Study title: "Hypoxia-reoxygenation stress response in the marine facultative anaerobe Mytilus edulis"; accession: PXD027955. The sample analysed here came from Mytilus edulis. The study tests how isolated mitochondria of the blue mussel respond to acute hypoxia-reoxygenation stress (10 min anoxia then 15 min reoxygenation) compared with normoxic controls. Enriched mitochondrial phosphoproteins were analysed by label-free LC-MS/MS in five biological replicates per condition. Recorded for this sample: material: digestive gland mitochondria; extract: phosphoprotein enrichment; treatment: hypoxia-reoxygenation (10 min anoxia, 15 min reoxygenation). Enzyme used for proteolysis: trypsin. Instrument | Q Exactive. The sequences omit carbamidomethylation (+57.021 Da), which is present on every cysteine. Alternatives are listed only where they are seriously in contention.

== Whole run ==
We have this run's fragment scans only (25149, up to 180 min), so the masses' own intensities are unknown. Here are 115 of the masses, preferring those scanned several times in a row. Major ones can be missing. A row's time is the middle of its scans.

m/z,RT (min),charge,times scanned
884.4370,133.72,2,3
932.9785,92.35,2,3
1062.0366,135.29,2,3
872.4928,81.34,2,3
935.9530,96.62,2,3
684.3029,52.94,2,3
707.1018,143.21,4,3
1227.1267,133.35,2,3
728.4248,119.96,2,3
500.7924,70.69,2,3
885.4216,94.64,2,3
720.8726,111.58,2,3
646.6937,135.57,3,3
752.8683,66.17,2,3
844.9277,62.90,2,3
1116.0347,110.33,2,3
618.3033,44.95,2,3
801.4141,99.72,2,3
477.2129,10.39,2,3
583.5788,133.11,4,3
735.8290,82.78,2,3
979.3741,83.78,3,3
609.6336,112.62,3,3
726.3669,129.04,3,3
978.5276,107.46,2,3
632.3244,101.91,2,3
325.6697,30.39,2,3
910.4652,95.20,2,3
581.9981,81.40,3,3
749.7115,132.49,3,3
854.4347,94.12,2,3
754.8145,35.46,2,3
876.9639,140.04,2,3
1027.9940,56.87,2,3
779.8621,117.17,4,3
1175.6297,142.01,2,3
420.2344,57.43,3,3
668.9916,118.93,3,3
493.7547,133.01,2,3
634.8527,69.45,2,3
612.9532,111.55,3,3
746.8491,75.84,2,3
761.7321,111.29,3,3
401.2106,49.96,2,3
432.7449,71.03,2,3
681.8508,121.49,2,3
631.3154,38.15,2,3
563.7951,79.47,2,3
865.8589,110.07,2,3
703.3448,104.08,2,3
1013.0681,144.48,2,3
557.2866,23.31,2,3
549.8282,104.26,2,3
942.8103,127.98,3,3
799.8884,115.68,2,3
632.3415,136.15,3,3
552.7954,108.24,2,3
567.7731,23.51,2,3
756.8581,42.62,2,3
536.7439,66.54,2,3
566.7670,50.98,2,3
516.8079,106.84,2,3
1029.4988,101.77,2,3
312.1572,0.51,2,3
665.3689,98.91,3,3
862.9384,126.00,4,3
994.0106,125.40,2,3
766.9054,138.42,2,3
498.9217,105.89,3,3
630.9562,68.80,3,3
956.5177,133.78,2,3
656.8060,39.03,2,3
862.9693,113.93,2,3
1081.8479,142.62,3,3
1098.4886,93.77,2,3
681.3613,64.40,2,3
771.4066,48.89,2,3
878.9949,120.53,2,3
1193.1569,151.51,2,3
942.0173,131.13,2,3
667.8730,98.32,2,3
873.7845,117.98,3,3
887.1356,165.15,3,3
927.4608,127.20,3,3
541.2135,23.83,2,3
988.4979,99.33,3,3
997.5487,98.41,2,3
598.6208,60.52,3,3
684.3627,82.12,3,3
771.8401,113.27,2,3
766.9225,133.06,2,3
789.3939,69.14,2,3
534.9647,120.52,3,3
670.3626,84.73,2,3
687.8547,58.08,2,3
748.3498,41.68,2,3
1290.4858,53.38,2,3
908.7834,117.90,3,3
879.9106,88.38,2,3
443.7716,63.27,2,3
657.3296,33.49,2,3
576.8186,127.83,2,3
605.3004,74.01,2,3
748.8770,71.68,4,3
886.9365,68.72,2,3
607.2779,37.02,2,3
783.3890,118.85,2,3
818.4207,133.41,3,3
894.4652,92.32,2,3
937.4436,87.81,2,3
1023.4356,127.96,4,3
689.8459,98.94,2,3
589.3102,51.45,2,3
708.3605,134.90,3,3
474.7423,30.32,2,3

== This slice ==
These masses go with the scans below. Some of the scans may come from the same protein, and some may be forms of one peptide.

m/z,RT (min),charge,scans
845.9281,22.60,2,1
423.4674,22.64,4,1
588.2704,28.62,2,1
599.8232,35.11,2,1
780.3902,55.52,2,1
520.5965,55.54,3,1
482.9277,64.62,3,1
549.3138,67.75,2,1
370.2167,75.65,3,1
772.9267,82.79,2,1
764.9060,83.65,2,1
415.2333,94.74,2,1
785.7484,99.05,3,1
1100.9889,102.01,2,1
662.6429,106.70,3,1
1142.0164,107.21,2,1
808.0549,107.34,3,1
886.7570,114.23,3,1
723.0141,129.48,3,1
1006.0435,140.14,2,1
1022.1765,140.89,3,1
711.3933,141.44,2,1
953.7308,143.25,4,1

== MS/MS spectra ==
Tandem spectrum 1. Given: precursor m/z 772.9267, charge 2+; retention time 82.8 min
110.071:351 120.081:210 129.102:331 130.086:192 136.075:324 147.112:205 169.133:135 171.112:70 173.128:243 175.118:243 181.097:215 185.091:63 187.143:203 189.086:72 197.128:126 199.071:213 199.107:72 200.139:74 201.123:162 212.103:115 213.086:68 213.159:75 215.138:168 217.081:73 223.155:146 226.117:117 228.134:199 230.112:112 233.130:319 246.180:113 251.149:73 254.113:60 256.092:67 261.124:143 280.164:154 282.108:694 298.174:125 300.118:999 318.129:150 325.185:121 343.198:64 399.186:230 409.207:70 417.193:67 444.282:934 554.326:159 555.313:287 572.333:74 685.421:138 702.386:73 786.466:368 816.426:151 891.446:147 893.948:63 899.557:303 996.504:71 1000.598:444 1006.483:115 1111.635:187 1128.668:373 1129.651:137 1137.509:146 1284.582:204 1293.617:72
Candidate: DTTVQTLTLQPTVK
Estimated confidence: 0.99
Next best: nothing close
Fragment annotation: y1 +K at 147.11; y2 +V at 246.18; y4 +PT at 444.28; y5 +Q at 572.33; y6 +L at 685.42; y7 +T at 786.47; y8 +L at 899.56; y9 +T at 1000.60; y10 +Q at 1128.67; b2 +DT at 217.08; b3 +T at 318.13; b4 +V at 417.19; y1-H2O at 129.10; y1-NH3 at 130.09; y5-H2O at 554.33; y5-NH3 at 555.31; y10-NH3 at 1111.64; b2-H2O at 199.07; b3-H2O at 300.12; b4-H2O at 399.19; a2 at 189.09; internal PT-CO at 171.11; internal TV-CO at 173.13; internal PT-H2O at 181.10; internal TL-CO at 187.14; internal TL-H2O at 197.13; internal PT at 199.11; internal VQ-CO at 200.14; internal TV at 201.12; internal QT-H2O at 212.10; internal TL at 215.14; internal QP at 226.12; internal VQ at 228.13; internal QT at 230.11; internal PTV-H2O at 280.16; internal PTV at 298.17; internal QTL-H2O at 325.19; internal QTL at 343.20

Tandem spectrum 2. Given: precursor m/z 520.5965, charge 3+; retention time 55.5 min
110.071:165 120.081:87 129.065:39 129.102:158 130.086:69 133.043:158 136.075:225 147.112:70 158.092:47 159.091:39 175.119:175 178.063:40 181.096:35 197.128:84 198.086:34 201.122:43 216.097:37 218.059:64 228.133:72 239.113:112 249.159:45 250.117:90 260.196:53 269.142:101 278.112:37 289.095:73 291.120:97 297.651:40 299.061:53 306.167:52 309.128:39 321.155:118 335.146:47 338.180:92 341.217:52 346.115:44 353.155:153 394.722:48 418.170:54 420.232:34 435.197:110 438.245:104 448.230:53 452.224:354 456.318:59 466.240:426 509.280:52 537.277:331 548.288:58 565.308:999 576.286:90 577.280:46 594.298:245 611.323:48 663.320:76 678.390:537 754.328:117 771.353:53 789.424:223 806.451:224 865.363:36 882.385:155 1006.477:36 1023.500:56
Candidate: HTNLAGCQIINYR
Estimated confidence: 0.99
Next best: nothing close
Fragment annotation: y1 +R at 175.12; y2 +Y at 338.18; y3 +N at 452.22; y4 +I at 565.31; y5 +I at 678.39; y6 +Q at 806.45; y8 +GC at 1023.50; b2 +HT at 239.11; b3 +N at 353.16; b4 +L at 466.24; b5 +A at 537.28; b5++ at 269.14; b6 +G at 594.30; b6++ at 297.65; b7 +C at 754.33; b8 +Q at 882.39; y1-NH3 at 158.09; y2-NH3 at 321.16; y3-NH3 at 435.20; y6-NH3 at 789.42; y8-NH3 at 1006.48; b3-H2O at 335.15; b4-H2O at 448.23; b6-H2O at 576.29; b8-NH3 at 865.36; a4 at 438.25; a5 at 509.28; internal AG at 129.07; internal TN-H2O at 198.09; internal TN at 216.10; internal GC at 218.06; internal NL at 228.13; internal NY-CO at 250.12; internal NY at 278.11; internal CQ at 289.10; internal IIN at 341.22; internal GCQ at 346.12; H immonium at 110.07; C(cam) immonium at 133.04; Y immonium at 136.08

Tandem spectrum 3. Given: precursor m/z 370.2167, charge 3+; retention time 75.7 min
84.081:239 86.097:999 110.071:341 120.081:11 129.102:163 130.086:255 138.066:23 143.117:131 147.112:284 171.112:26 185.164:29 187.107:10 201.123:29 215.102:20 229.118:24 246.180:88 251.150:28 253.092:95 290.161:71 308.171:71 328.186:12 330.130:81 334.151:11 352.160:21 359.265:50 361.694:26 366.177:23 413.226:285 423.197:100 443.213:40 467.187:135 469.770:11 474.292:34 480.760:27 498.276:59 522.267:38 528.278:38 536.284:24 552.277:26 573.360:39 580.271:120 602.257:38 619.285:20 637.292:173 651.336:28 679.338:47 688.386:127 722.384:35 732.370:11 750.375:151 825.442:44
Candidate: LGLHDVDLVK
Estimated confidence: 0.99
Next best: nothing close
Fragment annotation: y1 +K at 147.11; y2 +V at 246.18; y3 +L at 359.27; y4 +D at 474.29; y5 +V at 573.36; y6 +D at 688.39; y7 +H at 825.44; y7++ at 413.23; y8++ +L at 469.77; y9++ +G at 498.28; b2 +LG at 171.11; b5 +LHD at 536.28; b7 +VD at 750.38; y1-H2O at 129.10; y1-NH3 at 130.09; b7-H2O at 732.37; a2 at 143.12; a7 at 722.38; internal DV-CO at 187.11; internal DL-CO at 201.12; internal DV at 215.10; internal DL at 229.12; internal LH at 251.15; internal HD at 253.09; internal GLH at 308.17; internal VDL at 328.19; internal DVD at 330.13; internal HDV at 352.16; internal LHD at 366.18; internal GLHD at 423.20; internal DVDL at 443.21; internal HDVD at 467.19; K-NH3 immonium at 84.08; L/I immonium at 86.10; H immonium at 110.07

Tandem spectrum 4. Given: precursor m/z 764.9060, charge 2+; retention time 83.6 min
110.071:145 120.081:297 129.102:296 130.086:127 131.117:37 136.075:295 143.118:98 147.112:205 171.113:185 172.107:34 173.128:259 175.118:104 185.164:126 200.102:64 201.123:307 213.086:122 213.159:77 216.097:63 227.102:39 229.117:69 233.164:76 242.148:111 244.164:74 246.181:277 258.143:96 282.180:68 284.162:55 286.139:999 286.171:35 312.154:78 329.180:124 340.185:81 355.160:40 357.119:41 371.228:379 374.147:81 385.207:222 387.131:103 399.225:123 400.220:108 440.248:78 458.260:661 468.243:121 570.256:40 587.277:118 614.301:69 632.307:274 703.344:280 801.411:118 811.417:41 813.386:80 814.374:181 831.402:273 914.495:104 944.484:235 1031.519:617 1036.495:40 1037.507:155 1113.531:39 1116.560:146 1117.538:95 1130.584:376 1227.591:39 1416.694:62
Candidate: AVLQSDITLPAEDR as its M+1 isotope
Estimated confidence: 0.80
Next best: nothing close
Fragment annotation: y1 +R at 175.12; y5 at 587.28; y7 +TL at 801.41; y8 +I at 914.50; y10 +SD at 1116.56; b2 +AV at 171.11; y5-NH3 at 570.26; y11-NH3 at 1227.59; y11-NH3++ at 614.30; b8-NH3 at 811.42; a2 at 143.12

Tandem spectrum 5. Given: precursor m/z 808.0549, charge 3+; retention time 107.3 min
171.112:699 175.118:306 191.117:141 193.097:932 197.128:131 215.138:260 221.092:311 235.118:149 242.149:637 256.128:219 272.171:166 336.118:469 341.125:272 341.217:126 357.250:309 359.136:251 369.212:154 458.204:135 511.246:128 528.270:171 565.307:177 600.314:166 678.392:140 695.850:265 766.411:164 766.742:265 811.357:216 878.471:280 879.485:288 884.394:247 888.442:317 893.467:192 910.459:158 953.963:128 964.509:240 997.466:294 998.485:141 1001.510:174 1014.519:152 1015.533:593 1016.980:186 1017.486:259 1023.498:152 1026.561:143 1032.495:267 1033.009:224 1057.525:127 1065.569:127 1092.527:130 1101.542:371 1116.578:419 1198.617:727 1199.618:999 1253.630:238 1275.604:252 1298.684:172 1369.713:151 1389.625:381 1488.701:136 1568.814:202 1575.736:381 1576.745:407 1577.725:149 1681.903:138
Candidate: GIAFPTCVSVNNCICHFSPLK as its M+1 isotope
Estimated confidence: 0.99
Next best: nothing close
Fragment annotation: y3 +PLK at 357.25; y7 at 888.44; y8 +I at 1001.51; y10 +NC at 1275.60; y11 +N at 1389.63; y12 +V at 1488.70; y13 +S at 1575.74; y17++ at 1016.98; b2 +GI at 171.11; b3 +A at 242.15; b10-H2O at 1014.52; internal PTC-H2O at 341.13; internal PTC at 359.14; internal PTCV at 458.20; y17++ iso1 at 1017.49; y13 iso1 at 1576.75

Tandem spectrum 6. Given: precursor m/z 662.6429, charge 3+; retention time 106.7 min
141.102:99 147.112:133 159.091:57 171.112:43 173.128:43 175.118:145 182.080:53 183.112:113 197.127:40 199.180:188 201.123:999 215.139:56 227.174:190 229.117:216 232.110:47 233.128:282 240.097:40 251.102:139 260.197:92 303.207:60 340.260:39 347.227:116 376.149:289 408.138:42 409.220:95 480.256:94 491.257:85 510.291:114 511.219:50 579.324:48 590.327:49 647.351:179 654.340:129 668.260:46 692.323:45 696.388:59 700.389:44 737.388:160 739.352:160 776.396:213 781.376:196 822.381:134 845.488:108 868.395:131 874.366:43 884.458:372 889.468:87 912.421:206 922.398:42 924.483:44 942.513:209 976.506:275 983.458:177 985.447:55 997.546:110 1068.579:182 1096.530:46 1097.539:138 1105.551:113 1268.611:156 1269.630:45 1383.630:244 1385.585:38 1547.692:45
Candidate: DLNPYDYESIEHYSLK
Estimated confidence: 0.99
Next best: nothing close
Fragment annotation: y1 +K at 147.11; y2 +L at 260.20; y3 +S at 347.23; y4 +Y at 510.29; y5 +H at 647.35; y6 +E at 776.40; y7 +I at 889.47; y8 +S at 976.51; y9 +E at 1105.55; y10 +Y at 1268.61; y11 +D at 1383.63; y11++ at 692.32; y13++ +PY at 822.38; b2 +DL at 229.12; a2 at 201.12; internal PYD at 376.15; internal DYE at 408.14

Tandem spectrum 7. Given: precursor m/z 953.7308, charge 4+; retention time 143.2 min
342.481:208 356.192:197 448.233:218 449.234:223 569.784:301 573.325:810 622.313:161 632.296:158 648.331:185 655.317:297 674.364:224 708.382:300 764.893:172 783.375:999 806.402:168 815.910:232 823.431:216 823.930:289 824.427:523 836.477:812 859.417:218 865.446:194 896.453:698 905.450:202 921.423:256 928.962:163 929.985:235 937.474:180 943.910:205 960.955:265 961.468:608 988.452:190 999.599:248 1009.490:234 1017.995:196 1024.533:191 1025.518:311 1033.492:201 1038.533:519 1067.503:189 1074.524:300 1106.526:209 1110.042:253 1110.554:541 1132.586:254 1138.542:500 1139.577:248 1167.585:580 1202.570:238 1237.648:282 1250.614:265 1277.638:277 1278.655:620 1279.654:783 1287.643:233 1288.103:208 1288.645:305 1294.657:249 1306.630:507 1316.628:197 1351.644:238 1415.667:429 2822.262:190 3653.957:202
Candidate: FQEHLQLQNVGINAANIGFSTLTM[Oxidation]ESDKFICIR as its M+1 isotope
Estimated confidence: 0.98
Next best: nothing close
Fragment annotation: y3 +CIR at 448.23; y5 +FI at 708.38; y6 +K at 836.48; y8 +SD at 1038.53; y9 +E at 1167.59; y11 +TM[Oxidation] at 1415.67; y12++ +L at 764.89; y16++ at 960.96; y18++ +NI at 1074.52; y19++ +A at 1110.04; y21++ +NA at 1202.57; y23++ +GI at 1287.64; b5 at 655.32; b6 +Q at 783.38; b7 +L at 896.45; b8 +Q at 1024.53; b9 +N at 1138.54; b9++ at 569.78; b10 +V at 1237.65; b11 +G at 1294.66; y13-H2O++ at 806.40; y16-CH4SO++ at 928.96; y22-NH3++ at 1250.61; y23-H2O++ at 1278.66; b11-NH3 at 1277.64; b15-H2O++ at 823.43; b15-NH3++ at 823.93; b17-NH3++ at 937.47; internal LQN at 356.19; b15-NH3++ iso1 at 824.43

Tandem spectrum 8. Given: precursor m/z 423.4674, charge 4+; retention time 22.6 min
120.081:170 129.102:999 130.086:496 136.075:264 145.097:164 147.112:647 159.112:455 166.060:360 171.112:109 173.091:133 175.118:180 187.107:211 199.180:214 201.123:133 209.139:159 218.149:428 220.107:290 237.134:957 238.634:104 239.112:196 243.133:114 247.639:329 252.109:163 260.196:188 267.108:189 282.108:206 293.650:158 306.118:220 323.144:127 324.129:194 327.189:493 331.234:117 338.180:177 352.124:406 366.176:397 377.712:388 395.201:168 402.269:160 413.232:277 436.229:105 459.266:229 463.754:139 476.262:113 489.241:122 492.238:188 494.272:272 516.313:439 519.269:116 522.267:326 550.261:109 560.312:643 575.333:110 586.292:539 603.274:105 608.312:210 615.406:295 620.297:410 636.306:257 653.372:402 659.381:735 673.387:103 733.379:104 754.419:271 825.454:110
Candidate: VHEGVNETATHNALAK
Estimated confidence: 0.99
Next best: nothing close
Fragment annotation: y1 +K at 147.11; y2 +A at 218.15; y3 +L at 331.23; y4 +A at 402.27; y5 +N at 516.31; y6 +H at 653.37; y6++ at 327.19; y7 +T at 754.42; y7++ at 377.71; y8 +A at 825.45; y8++ at 413.23; y9++ +T at 463.75; b2 +VH at 237.13; b3 +E at 366.18; b5 +GV at 522.27; b6 +N at 636.31; y1-H2O at 129.10; y1-NH3 at 130.09; y2-NH3 at 201.12; y10-H2O++ at 519.27; a2 at 209.14; a3 at 338.18; a5 at 494.27; a6 at 608.31; internal HEG-H2O at 306.12; internal HNA at 323.14; internal HEG at 324.13; internal HNAL at 436.23

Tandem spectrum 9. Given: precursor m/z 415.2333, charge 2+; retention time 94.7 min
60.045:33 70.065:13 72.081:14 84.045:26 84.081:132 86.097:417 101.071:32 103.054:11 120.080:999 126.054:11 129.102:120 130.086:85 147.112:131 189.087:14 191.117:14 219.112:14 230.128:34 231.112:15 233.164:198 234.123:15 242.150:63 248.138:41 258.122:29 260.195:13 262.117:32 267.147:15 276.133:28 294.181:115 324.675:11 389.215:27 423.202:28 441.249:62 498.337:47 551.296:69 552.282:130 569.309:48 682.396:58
Candidate: FAVAFFK
Estimated confidence: 0.80
Next best: nothing close
Fragment annotation: y1 +K at 147.11; y2 +F at 294.18; y3 +F at 441.25; y6 +AVA at 682.40; b2 +FA at 219.11; b4 +VA at 389.22; y1-H2O at 129.10; y1-NH3 at 130.09; a2 at 191.12; internal AVA at 242.15; V immonium at 72.08; K-NH3 immonium at 84.08; F immonium at 120.08

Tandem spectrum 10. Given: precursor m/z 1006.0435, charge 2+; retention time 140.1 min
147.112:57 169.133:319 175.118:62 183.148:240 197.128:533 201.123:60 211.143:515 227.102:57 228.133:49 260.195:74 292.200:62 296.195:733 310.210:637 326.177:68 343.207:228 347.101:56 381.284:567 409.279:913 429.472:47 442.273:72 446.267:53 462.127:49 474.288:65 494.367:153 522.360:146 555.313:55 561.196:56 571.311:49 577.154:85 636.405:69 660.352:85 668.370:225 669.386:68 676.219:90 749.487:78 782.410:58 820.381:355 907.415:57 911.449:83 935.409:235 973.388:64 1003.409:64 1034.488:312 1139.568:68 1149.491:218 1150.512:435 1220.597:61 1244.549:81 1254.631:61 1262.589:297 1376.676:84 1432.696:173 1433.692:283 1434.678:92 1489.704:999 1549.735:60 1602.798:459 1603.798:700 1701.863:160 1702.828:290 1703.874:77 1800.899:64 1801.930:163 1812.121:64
Candidate: LPVVIGGLLDVDCGEDVIK
Estimated confidence: 0.99
Next best: nothing close
Fragment annotation: y1 +K at 147.11; y2 +I at 260.20; y4 +DV at 474.29; y6 +GE at 660.35; y7 +C at 820.38; y8 +D at 935.41; y10 +DV at 1149.49; y11 +L at 1262.59; y13 +GL at 1432.70; y14 +G at 1489.70; y15 +I at 1602.80; y16 +V at 1701.86; b2 +LP at 211.14; b3 +V at 310.21; b4 +V at 409.28; b5 +I at 522.36; b7 +GG at 636.41; b8 +L at 749.49; b3-H2O at 292.20; a2 at 183.15; a4 at 381.28; a5 at 494.37; internal PV-CO at 169.13; internal PV at 197.13; internal IGG at 228.13; internal PVV at 296.20; internal CGE at 347.10; internal DCGE at 462.13; y13 iso1 at 1433.69; y15 iso1 at 1603.80

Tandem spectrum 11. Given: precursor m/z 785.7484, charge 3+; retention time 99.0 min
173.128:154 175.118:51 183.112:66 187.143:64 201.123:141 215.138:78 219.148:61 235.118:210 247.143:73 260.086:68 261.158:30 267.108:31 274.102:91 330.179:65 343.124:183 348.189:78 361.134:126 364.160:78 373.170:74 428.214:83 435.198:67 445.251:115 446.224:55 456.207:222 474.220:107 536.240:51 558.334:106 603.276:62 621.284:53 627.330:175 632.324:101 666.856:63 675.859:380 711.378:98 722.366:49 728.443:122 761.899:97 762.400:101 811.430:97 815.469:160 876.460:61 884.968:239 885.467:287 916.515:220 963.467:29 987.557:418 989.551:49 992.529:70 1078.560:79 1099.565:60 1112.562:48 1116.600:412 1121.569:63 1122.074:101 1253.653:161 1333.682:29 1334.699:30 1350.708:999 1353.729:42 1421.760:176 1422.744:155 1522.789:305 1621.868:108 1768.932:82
Candidate: ISGDTIFVTAPHEATSGIIGVNR
Estimated confidence: 0.99
Next best: nothing close
Fragment annotation: y1 +R at 175.12; y4 +GVN at 445.25; y5 +I at 558.33; y7 +GI at 728.44; y8 +S at 815.47; y9 +T at 916.52; y10 +A at 987.56; y11 +E at 1116.60; y12 +H at 1253.65; y12++ at 627.33; y13 +P at 1350.71; y13++ at 675.86; y14 +A at 1421.76; y14++ at 711.38; y15 +T at 1522.79; y15++ at 761.90; y16 +V at 1621.87; y16++ at 811.43; y17 +F at 1768.93; y17++ at 884.97; y22++ at 1121.57; b2 +IS at 201.12; b4 +GD at 373.17; b5 +T at 474.22; y11-NH3 at 1099.57; y13-NH3 at 1333.68; y13-H2O++ at 666.86; y17-NH3++ at 876.46; y22-H2O++ at 1112.56; b2-H2O at 183.11; b5-H2O at 456.21; a2 at 173.13; a5 at 446.22; internal TI-CO at 187.14; internal TI at 215.14; internal FV-CO at 219.15; internal PH at 235.12; internal FV at 247.14; internal SGD at 260.09; internal IF at 261.16; internal HE at 267.11; internal GDT at 274.10; internal FVT-H2O at 330.18; internal FVT at 348.19; internal SGDT at 361.13; internal PHE at 364.16; internal APHE at 435.20; y15++ iso1 at 762.40; y17++ iso1 at 885.47; y22++ iso1 at 1122.07

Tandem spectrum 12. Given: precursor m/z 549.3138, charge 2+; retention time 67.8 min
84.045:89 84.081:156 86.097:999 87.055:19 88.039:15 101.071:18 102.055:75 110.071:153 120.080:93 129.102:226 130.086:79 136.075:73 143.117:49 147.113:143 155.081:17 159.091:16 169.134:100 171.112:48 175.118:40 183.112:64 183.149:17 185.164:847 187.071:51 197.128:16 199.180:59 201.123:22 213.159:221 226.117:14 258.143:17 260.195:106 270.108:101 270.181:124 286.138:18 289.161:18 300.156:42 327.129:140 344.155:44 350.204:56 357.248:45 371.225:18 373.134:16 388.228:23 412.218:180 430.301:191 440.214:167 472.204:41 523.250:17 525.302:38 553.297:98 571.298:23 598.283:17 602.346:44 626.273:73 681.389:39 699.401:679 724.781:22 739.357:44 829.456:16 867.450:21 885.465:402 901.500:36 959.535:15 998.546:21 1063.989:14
Candidate: VIGEPGDGIIK
Estimated confidence: 0.99
Next best: nothing close
Fragment annotation: y1 +K at 147.11; y2 +I at 260.20; y4 +GI at 430.30; y6 +GD at 602.35; y7 +P at 699.40; y7++ at 350.20; y9 +GE at 885.47; y10 +I at 998.55; b2 +VI at 213.16; b3 +G at 270.18; b6 +EPG at 553.30; y1-H2O at 129.10; y1-NH3 at 130.09; y7-H2O at 681.39; y9-H2O at 867.45; a2 at 185.16; a6 at 525.30; internal IG-CO at 143.12; internal PG at 155.08; internal IG at 171.11; internal GE at 187.07; internal PGD at 270.11; internal DGI at 286.14; internal IGE at 300.16; internal PGDG at 327.13; internal PGDGI at 440.21; E-H2O immonium at 84.05; K-NH3 immonium at 84.08; L/I immonium at 86.10; D immonium at 88.04; E immonium at 102.06

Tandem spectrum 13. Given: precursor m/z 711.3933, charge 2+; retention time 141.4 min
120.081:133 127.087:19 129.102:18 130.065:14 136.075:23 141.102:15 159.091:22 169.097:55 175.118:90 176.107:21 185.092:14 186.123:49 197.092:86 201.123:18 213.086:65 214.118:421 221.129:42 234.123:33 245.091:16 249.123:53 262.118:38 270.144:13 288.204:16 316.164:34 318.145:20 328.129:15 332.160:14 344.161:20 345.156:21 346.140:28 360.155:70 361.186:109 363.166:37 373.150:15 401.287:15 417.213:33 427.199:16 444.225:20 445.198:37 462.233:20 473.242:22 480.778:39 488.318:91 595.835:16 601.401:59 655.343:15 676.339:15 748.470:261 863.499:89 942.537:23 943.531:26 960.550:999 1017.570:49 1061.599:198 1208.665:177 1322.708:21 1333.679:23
Candidate: VNFTPDFISLLR
Estimated confidence: 0.99
Next best: nothing close
Fragment annotation: y1 +R at 175.12; y2 +L at 288.20; y3 +L at 401.29; y4 +S at 488.32; y5 +I at 601.40; y6 +F at 748.47; y7 +D at 863.50; y8 +P at 960.55; y8++ at 480.78; y9 +T at 1061.60; y10 +F at 1208.67; y11 +N at 1322.71; b2 +VN at 214.12; b3 +F at 361.19; b4 +T at 462.23; y8-H2O at 942.54; y8-NH3 at 943.53; y10-H2O++ at 595.84; b2-NH3 at 197.09; b3-NH3 at 344.16; b4-H2O at 444.23; a2 at 186.12; internal PD-CO at 185.09; internal IS at 201.12; internal PD at 213.09; internal FT-CO at 221.13; internal NF-CO at 234.12; internal FT at 249.12; internal NF at 262.12; internal NFT-H2O at 345.16; internal PDF at 360.16; internal NFT at 363.17; internal PDFI at 473.24; F immonium at 120.08

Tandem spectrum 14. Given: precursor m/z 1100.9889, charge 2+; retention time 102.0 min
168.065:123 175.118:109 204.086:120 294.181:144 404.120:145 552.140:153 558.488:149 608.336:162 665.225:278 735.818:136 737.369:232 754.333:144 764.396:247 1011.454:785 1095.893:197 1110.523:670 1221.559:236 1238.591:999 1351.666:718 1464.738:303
Candidate: GQCDM[Oxidation]ELIQVCNENSLFK
Estimated confidence: 0.90
Next best: nothing close
Fragment annotation: y2 +FK at 294.18; y5 +NSL at 608.34; y6 +E at 737.37; y8 +CN at 1011.45; y9 +V at 1110.52; y10 +Q at 1238.59; y11 +I at 1351.67; y12 +L at 1464.74; y10-NH3 at 1221.56; internal QCD at 404.12; internal CDM[Oxidation]E at 552.14

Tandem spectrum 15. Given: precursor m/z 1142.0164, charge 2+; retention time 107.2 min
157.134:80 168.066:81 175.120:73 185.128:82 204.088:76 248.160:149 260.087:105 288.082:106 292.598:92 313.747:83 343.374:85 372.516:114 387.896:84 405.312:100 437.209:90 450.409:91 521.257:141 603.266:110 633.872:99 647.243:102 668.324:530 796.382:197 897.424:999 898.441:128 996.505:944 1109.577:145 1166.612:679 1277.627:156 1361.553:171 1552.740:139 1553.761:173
Candidate: ALSGDDGDEEQGIVTQFSDATK
Estimated confidence: 0.90
Next best: nothing close
Fragment annotation: y2 +TK at 248.16; y5 +SDA at 521.26; y6 +F at 668.32; y7 +Q at 796.38; y8 +T at 897.42; y9 +V at 996.51; y10 +I at 1109.58; y11 +G at 1166.61; y14 +EEQ at 1552.74; b2 +AL at 185.13; y12-NH3 at 1277.63; a2 at 157.13; internal SGD at 260.09; internal GDD at 288.08

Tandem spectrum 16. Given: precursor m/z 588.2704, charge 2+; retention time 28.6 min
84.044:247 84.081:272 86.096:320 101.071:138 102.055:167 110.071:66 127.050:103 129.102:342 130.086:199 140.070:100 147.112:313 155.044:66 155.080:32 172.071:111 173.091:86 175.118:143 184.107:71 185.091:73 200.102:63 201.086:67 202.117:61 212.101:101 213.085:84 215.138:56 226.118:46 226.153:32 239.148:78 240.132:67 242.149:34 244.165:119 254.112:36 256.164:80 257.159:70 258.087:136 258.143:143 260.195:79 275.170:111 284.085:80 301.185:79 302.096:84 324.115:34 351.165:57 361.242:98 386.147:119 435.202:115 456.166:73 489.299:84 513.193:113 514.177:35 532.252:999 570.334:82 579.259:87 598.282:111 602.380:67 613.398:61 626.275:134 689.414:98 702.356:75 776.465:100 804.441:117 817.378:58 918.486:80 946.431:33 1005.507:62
Candidate: QTEDGIPCQK
Estimated confidence: 0.99
Next best: nothing close
Fragment annotation: y1 +K at 147.11; y2 +Q at 275.17; y3 +C at 435.20; y4 +P at 532.25; y6 +GI at 702.36; y7 +D at 817.38; y8 +E at 946.43; y1-H2O at 129.10; y1-NH3 at 130.09; y2-H2O at 257.16; y2-NH3 at 258.14; b2-H2O at 212.10; b2-NH3 at 213.09; b4-H2O at 456.17; b5-H2O at 513.19; b5-NH3 at 514.18; b6-H2O at 626.28; a1 at 101.07; a2 at 202.12; precursor-H2O++ at 579.26; internal PC at 258.09; internal EDG-H2O at 284.09; internal EDG at 302.10; internal PCQ at 386.15; E-H2O immonium at 84.04; K-NH3 immonium at 84.08; L/I immonium at 86.10; E immonium at 102.06

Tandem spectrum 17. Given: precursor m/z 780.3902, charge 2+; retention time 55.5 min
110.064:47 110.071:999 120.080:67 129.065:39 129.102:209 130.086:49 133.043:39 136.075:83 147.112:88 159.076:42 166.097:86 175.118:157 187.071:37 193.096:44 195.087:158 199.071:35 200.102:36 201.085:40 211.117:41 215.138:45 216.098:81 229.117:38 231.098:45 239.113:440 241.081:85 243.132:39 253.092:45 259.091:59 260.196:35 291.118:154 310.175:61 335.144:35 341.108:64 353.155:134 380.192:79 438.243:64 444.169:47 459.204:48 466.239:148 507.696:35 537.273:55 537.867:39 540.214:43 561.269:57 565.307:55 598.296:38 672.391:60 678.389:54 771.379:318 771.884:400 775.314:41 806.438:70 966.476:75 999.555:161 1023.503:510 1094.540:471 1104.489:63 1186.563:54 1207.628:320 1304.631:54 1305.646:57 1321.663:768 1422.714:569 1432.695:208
The same neutral mass as scan 2, at another charge and at about the same time. Recurring here: that scan's b3, b4, b5, y1, y4, y5, y6 and y8.
Candidate: HTNLAGCQIINYR
Estimated confidence: 0.99
Next best: nothing close
Fragment annotation: y1 +R at 175.12; y4 +INY at 565.31; y5 +I at 678.39; y6 +Q at 806.44; y7 +C at 966.48; y8 +G at 1023.50; y9 +A at 1094.54; y10 +L at 1207.63; y11 +N at 1321.66; y12 +T at 1422.71; b2 +HT at 239.11; b3 +N at 353.16; b4 +L at 466.24; b5 +A at 537.27; y11-NH3 at 1304.63; b3-H2O at 335.14; a2 at 211.12; a4 at 438.24; precursor-H2O++ at 771.38; precursor-NH3++ at 771.88; internal AG at 129.07; internal TN at 216.10; H immonium at 110.07; C(cam) immonium at 133.04; Y immonium at 136.08

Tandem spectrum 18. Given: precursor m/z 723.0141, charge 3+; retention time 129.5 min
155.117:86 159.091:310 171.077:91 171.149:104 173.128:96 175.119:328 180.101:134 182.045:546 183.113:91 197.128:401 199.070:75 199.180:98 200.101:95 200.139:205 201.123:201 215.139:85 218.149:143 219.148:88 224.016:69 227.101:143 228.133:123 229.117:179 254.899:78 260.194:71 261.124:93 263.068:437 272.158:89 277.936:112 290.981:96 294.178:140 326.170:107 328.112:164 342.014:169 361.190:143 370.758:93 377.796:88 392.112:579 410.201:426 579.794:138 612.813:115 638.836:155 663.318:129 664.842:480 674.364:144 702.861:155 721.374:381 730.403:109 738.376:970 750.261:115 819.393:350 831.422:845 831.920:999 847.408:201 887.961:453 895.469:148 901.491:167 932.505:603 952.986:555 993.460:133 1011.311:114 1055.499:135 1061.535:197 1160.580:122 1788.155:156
Candidate: DM[Oxidation]ELWAQVLVEDNEFRR as its M+1 isotope
Estimated confidence: 0.99
Next best: nothing close
Fragment annotation: y1 +R at 175.12; y5 at 721.37; y5++ at 361.19; y10++ at 638.84; y11++ +Q at 702.86; y12++ +A at 738.38; y13++ +W at 831.42; y14++ +L at 887.96; b2 +DM[Oxidation] at 263.07; b3 +E at 392.11; y9-NH3 at 1160.58; b2-CH4SO at 199.07; b3-CH4SO at 328.11; W immonium at 159.09; y13++ iso1 at 831.92

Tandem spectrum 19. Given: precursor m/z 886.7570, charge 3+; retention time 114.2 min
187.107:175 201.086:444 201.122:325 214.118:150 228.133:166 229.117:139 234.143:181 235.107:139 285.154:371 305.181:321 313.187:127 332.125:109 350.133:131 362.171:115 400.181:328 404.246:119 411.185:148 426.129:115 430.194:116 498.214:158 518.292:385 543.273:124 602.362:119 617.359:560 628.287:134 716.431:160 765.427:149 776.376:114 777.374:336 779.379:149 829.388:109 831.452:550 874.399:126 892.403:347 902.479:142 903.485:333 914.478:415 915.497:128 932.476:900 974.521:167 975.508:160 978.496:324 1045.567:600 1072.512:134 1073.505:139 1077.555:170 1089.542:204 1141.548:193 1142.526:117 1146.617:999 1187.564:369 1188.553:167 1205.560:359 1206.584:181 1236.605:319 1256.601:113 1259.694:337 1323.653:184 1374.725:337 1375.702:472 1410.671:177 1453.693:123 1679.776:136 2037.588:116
Candidate: EAIDSFIKADDPTNYM[Oxidation]DVVNVASK
Estimated confidence: 0.99
Next best: nothing close
Fragment annotation: y2 +SK at 234.14; y3 +A at 305.18; y4 +V at 404.25; y5 +N at 518.29; y6 +V at 617.36; y7 +V at 716.43; y8 +D at 831.45; y9 +M[Oxidation] at 978.50; y10 +Y at 1141.55; y13 +PTN at 1453.69; b2 +EA at 201.09; b7 at 776.38; b9 +KA at 975.51; b11 +DD at 1205.56; y10-CH4SO at 1077.56; y23-NH3++ at 1256.60; b4-H2O at 411.19; b5-H2O at 498.21; b10-NH3 at 1073.51; b11-H2O at 1187.56; internal NVA at 285.15; internal VVN at 313.19; internal DSF-H2O at 332.13; internal DSF at 350.13; internal YM[Oxidation]D at 426.13; internal KADD at 430.19

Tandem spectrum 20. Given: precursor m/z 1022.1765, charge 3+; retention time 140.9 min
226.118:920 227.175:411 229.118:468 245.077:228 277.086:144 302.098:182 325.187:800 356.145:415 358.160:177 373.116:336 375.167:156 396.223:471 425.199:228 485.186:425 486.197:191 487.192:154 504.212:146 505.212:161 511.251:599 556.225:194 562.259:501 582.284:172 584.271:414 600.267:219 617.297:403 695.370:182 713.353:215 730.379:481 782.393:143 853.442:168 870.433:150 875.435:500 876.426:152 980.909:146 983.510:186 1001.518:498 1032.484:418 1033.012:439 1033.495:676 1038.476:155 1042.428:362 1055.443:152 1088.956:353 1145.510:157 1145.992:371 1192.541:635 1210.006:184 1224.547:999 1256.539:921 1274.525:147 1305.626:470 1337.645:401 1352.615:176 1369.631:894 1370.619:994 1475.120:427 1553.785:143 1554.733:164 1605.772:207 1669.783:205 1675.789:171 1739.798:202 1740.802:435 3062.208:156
Candidate: LLEM[Oxidation]NLLSAPQVADAILGNQM[Oxidation]FTHYDK
Estimated confidence: 0.90
Next best: nothing close
Fragment annotation: y3 +YDK at 425.20; y4 +H at 562.26; y9++ at 600.27; y10 +G at 1256.54; y11 +L at 1369.63; y15 at 1739.80; y18++ +PQV at 1032.48; b2 +LL at 227.18; b5 +EM[Oxidation]N at 617.30; b6 +L at 730.38; b9 +LSA at 1001.52; y10-CH4SO at 1192.54; y11-CH4SO at 1305.63; y11-NH3 at 1352.62; b6-NH3 at 713.35; b9-H2O at 983.51; internal PQV at 325.19; internal M[Oxidation]NL at 375.17; internal APQV at 396.22; internal LEM[Oxidation]N at 504.21; internal PQVAD at 511.25; internal PQVADA at 582.28

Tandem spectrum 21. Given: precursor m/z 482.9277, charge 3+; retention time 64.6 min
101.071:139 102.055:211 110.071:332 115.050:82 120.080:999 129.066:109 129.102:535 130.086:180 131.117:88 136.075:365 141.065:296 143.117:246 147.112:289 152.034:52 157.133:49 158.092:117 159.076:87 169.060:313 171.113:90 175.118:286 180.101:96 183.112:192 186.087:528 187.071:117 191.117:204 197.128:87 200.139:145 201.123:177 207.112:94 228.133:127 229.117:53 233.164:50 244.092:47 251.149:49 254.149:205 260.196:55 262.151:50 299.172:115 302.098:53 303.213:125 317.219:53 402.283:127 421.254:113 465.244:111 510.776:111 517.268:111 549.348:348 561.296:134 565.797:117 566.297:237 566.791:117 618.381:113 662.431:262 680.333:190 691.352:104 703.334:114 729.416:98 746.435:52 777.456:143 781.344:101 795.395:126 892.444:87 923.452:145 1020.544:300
Candidate: ANLQGGEDLFVRK
Estimated confidence: 0.99
Next best: nothing close
Fragment annotation: y1 +K at 147.11; y2 +R at 303.21; y3 +V at 402.28; y4 +F at 549.35; y5 +L at 662.43; y6 +D at 777.46; y9 +GGE at 1020.54; y9++ at 510.78; b2 +AN at 186.09; b3 +L at 299.17; y1-H2O at 129.10; y1-NH3 at 130.09; y10-H2O++ at 565.80; y10-NH3++ at 566.30; b2-NH3 at 169.06; a2 at 158.09; internal GGE at 244.09; internal GED at 302.10; Q immonium at 101.07; E immonium at 102.06; F immonium at 120.08

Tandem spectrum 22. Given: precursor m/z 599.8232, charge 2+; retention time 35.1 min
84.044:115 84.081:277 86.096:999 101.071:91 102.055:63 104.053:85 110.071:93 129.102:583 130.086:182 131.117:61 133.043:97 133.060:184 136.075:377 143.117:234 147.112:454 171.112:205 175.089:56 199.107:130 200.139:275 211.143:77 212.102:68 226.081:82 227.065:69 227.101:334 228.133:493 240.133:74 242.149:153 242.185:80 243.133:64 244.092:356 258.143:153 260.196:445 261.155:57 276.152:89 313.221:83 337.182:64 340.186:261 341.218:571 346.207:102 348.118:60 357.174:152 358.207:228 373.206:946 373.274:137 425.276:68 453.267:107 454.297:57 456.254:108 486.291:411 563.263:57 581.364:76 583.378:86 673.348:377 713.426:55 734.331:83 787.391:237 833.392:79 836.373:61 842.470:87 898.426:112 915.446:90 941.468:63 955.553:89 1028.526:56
Candidate: AVIQNPTEAQK
Estimated confidence: 0.99
Next best: nothing close
Fragment annotation: y1 +K at 147.11; y3 +AQ at 346.21; y6 +PTE at 673.35; y7 +N at 787.39; y8 +Q at 915.45; y9 +I at 1028.53; b2 +AV at 171.11; y1-H2O at 129.10; y1-NH3 at 130.09; y2-NH3 at 258.14; y8-NH3 at 898.43; a2 at 143.12; internal VIQ at 341.22; E-H2O immonium at 84.04; K-NH3 immonium at 84.08; L/I immonium at 86.10; Q immonium at 101.07; E immonium at 102.06

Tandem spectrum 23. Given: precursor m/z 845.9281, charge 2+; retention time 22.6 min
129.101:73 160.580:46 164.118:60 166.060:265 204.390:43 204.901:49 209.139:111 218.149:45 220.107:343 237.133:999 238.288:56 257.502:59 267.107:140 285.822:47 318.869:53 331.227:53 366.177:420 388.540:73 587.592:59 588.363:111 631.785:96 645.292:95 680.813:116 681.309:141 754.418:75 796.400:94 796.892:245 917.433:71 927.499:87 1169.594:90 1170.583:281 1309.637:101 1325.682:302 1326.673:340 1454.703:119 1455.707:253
The same neutral mass as scan 8, at another charge and at about the same time. Shared peaks include that scan's b2, b3, y2 and y7.
Candidate: VHEGVNETATHNALAK
Estimated confidence: 0.99
Next best: nothing close
Fragment annotation: y2 +AK at 218.15; y7 at 754.42; y11 at 1169.59; y13 +GV at 1325.68; y14 +E at 1454.70; y15++ +H at 796.40; b2 +VH at 237.13; b3 +E at 366.18; b12++ at 645.29; b13++ +A at 680.81; y1-H2O at 129.10; b14-H2O at 1455.71; a2 at 209.14; internal HE at 267.11; b13++ iso1 at 681.31

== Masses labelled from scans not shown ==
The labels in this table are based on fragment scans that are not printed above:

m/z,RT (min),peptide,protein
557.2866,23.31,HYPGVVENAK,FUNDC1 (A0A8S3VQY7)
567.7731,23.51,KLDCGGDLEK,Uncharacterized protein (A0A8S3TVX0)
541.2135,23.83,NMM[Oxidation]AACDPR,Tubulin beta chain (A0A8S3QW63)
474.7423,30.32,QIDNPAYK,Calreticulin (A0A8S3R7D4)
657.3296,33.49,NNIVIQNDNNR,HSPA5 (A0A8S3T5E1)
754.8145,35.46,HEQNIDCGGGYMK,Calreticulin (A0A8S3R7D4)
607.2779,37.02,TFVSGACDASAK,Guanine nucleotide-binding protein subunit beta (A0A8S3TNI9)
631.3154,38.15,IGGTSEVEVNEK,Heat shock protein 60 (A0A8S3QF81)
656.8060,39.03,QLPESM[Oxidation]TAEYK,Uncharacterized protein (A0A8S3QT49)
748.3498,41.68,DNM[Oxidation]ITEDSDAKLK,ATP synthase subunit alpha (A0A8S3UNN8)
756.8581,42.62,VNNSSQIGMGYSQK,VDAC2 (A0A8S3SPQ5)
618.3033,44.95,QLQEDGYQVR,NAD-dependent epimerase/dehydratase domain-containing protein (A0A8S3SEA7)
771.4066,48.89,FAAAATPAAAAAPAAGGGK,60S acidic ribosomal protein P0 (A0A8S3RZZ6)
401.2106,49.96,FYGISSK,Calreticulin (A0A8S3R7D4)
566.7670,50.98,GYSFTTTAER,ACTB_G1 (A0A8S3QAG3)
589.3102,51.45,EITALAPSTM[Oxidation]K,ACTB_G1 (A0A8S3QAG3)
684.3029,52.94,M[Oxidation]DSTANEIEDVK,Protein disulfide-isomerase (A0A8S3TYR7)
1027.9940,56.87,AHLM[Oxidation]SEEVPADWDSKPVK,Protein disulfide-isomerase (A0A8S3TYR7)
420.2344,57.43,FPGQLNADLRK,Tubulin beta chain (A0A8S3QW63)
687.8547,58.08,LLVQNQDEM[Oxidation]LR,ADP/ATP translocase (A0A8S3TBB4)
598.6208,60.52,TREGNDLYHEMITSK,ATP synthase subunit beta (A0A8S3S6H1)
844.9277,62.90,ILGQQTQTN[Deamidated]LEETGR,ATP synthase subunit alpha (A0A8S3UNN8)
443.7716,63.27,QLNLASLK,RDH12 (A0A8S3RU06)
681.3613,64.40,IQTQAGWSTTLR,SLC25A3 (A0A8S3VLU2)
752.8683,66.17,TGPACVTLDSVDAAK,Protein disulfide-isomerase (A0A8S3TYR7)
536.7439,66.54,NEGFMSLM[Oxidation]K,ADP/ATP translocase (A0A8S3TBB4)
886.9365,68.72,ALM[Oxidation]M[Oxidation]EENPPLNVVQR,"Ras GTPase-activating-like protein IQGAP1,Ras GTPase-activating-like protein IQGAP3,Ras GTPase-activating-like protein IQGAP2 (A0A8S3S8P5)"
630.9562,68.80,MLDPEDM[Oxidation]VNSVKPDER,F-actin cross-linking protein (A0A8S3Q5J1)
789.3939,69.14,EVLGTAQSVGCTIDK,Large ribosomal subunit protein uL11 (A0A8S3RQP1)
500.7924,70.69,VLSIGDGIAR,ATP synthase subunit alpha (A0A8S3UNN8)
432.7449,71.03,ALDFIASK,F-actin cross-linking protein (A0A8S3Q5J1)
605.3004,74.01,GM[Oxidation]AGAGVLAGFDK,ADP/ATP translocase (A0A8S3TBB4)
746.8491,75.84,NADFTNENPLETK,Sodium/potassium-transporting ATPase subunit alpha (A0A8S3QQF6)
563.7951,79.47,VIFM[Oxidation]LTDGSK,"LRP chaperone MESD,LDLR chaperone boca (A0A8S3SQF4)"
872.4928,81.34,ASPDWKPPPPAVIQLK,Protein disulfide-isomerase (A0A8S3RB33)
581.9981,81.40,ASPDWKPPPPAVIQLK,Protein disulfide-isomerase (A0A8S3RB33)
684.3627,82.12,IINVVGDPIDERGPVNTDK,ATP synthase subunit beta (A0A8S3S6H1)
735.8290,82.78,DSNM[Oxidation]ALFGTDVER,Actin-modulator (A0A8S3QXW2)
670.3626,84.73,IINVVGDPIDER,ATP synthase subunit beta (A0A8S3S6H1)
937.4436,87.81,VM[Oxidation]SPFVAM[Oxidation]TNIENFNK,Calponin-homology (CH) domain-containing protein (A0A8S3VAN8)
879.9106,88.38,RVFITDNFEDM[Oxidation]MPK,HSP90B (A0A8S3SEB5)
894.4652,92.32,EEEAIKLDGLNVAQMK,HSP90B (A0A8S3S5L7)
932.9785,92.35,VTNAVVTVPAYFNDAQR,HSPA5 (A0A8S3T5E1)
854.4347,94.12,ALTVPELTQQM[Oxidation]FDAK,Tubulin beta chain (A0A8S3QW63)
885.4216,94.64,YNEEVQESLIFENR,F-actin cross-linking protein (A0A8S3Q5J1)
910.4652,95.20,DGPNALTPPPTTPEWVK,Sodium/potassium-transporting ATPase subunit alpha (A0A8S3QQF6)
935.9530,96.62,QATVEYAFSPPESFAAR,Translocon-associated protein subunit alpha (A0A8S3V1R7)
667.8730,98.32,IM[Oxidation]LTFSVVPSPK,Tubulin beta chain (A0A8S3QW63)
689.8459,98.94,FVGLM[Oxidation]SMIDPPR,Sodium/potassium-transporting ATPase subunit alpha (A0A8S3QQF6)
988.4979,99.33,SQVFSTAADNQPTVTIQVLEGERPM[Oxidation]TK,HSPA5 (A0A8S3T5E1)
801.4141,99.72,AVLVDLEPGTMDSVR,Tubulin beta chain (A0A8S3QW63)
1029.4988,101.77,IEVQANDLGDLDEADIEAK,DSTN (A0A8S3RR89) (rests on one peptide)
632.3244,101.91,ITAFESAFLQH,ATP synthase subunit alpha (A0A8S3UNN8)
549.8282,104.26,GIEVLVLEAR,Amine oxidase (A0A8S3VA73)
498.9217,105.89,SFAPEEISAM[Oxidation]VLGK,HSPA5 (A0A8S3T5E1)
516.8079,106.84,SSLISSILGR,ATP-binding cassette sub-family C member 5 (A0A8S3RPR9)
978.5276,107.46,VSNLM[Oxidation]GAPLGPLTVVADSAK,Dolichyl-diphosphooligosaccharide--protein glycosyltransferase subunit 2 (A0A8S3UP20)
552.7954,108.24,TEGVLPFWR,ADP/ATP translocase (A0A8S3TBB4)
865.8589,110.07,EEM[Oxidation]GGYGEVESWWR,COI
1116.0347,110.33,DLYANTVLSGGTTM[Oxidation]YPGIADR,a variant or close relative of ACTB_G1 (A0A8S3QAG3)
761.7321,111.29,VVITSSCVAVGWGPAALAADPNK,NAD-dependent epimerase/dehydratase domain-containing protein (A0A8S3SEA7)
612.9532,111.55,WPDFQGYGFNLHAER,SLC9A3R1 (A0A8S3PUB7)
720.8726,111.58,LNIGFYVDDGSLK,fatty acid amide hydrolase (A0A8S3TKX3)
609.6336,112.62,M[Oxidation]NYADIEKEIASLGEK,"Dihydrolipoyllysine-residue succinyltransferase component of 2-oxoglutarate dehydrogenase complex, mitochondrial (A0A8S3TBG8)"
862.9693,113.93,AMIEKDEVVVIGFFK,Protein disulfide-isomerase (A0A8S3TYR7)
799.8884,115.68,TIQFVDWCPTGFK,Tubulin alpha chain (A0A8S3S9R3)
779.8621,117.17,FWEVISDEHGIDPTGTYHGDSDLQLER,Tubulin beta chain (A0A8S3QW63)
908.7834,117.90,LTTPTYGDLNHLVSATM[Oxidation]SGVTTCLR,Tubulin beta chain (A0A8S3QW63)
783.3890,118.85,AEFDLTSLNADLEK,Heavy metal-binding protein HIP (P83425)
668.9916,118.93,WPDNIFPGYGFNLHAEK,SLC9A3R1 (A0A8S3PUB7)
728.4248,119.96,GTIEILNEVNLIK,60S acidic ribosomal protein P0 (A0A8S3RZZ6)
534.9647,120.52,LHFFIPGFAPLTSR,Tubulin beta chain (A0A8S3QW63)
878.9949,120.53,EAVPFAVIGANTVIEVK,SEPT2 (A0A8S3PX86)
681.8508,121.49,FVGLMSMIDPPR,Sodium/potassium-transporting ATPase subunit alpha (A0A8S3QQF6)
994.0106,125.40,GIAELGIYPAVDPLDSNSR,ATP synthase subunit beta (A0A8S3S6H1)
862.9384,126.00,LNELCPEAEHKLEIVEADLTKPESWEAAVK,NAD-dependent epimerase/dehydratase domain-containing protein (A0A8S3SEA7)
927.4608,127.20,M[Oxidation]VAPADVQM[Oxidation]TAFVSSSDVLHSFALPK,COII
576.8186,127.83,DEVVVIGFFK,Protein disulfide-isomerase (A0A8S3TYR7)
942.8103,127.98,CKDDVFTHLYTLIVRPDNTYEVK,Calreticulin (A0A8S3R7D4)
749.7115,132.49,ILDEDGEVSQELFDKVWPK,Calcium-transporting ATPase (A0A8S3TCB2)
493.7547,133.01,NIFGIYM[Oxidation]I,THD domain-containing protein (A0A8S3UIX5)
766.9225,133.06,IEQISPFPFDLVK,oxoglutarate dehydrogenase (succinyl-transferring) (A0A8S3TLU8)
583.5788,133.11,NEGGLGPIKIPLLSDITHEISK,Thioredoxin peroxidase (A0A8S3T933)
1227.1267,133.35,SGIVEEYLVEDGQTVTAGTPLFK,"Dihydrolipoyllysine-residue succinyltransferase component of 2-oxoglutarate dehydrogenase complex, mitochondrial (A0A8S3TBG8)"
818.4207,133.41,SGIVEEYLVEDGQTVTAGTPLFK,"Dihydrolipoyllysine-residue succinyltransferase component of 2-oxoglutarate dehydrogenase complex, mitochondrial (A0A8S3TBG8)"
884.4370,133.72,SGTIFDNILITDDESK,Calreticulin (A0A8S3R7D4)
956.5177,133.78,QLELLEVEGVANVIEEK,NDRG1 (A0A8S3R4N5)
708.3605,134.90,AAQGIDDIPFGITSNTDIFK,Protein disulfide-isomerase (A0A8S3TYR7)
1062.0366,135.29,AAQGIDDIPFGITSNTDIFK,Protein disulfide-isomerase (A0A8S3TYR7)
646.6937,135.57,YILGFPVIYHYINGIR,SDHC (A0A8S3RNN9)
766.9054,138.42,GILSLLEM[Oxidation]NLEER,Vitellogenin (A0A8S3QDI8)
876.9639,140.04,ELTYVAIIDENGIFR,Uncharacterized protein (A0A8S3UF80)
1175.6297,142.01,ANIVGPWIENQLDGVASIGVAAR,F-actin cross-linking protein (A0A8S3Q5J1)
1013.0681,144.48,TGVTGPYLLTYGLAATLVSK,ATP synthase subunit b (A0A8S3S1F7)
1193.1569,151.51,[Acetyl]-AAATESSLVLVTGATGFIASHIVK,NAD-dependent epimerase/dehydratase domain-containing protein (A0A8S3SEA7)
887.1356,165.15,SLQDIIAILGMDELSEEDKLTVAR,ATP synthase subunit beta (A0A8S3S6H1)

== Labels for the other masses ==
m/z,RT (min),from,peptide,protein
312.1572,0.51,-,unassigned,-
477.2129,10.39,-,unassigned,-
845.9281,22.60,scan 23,VHEGVNETATHNALAK,Clathrin heavy chain (A0A8S3Q3R5)
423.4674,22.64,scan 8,VHEGVNETATHNALAK,Clathrin heavy chain (A0A8S3Q3R5)
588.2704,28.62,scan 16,QTEDGIPCQK,Metalloendopeptidase (A0A8S3R2X0)
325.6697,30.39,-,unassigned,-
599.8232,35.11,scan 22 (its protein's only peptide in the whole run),AVIQNPTEAQK,"Proliferation-associated protein 2G4,Proliferation-associated protein A,Curved DNA-binding protein,ERBB-3 BINDING PROTEIN 1 (A0A8S3QZ18) (rests on one peptide)"
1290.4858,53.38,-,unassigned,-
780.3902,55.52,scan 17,HTNLAGCQIINYR,Clathrin heavy chain (A0A8S3Q3R5)
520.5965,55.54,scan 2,HTNLAGCQIINYR,Clathrin heavy chain (A0A8S3Q3R5)
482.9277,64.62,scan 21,ANLQGGEDLFVRK,Clathrin heavy chain (A0A8S3Q3R5)
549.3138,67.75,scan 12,VIGEPGDGIIK,UspA domain-containing protein (A0A8S3QCG3)
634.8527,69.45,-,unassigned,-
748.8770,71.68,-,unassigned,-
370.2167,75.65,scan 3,LGLHDVDLVK,UspA domain-containing protein (A0A8S3QCG3)
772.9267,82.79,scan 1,DTTVQTLTLQPTVK,von Willebrand factor A domain-containing protein 8 (A0A8S3S2G1)
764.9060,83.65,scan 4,AVLQSDITLPAEDR as its M+1 isotope (uncertain),"Metalloendopeptidase (A0A8S3R2X0), if the peptide is right"
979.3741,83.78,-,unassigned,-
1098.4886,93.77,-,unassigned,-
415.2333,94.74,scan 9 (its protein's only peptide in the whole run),FAVAFFK (uncertain),"TBC1D2B (A0A8S3V271), if the peptide is right (rests on one peptide)"
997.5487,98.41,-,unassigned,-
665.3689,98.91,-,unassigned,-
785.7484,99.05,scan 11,ISGDTIFVTAPHEATSGIIGVNR,Clathrin heavy chain (A0A8S3Q3R5)
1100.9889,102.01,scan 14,GQCDM[Oxidation]ELIQVCNENSLFK,Clathrin heavy chain (A0A8S3Q3R5)
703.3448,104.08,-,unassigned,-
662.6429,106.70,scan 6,DLNPYDYESIEHYSLK,Metalloendopeptidase (A0A8S3R2X0)
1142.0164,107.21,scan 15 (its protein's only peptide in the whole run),ALSGDDGDEEQGIVTQFSDATK,Vesicle transport protein (A0A8S3UIA5) (rests on one peptide)
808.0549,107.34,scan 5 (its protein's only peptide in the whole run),GIAFPTCVSVNNCICHFSPLK as its M+1 isotope,"Proliferation-associated protein 2G4,Proliferation-associated protein A,Curved DNA-binding protein,ERBB-3 BINDING PROTEIN 1 (A0A8S3QZ18) (rests on one peptide)"
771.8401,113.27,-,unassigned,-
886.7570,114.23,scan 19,EAIDSFIKADDPTNYM[Oxidation]DVVNVASK,Clathrin heavy chain (A0A8S3Q3R5)
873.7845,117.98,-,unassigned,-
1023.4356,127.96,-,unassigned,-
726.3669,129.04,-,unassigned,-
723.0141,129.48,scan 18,DM[Oxidation]ELWAQVLVEDNEFRR as its M+1 isotope,Clathrin heavy chain (A0A8S3Q3R5)
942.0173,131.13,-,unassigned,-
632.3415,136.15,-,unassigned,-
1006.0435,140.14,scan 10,LPVVIGGLLDVDCGEDVIK,Clathrin heavy chain (A0A8S3Q3R5)
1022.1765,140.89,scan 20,LLEM[Oxidation]NLLSAPQVADAILGNQM[Oxidation]FTHYDK,Clathrin heavy chain (A0A8S3Q3R5)
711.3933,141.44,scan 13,VNFTPDFISLLR,Clathrin heavy chain (A0A8S3Q3R5)
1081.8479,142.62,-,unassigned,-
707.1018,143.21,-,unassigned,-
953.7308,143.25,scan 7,FQEHLQLQNVGINAANIGFSTLTM[Oxidation]ESDKFICIR as its M+1 isotope,Clathrin heavy chain (A0A8S3Q3R5)

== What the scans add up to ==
- Scans 2, 7, 8, 10, 11, 13, 14, 17, 18, 19, 20, 21 and 23: 11 peptides of Clathrin heavy chain (MEDL_5852, A0A8S3Q3R5). These scans cover residues 9-41, 145-157, 304-326, 361-373, 514-525, 590-616, 818-836, 872-887, 930-947, 958-974 and 1154-1177 of its 1706 residues.
- Scans 3 and 12: 2 peptides of UspA domain-containing protein (MEDL_8814, A0A8S3QCG3). These scans cover residues 91-111 of its 156 residues.
- Scans 5 and 22: 2 peptides of Proliferation-associated protein 2G4,Proliferation-associated protein A,Curved DNA-binding protein,ERBB-3 BINDING PROTEIN 1 (MEDL_14634, A0A8S3QZ18). These scans cover residues 72-92 and 199-209 of its 387 residues.
- Scans 6 and 16: 2 peptides of Metalloendopeptidase (MEDL_18054, A0A8S3R2X0). These scans cover residues 83-98 and 853-862 of its 912 residues. Scan 4 may belong here too.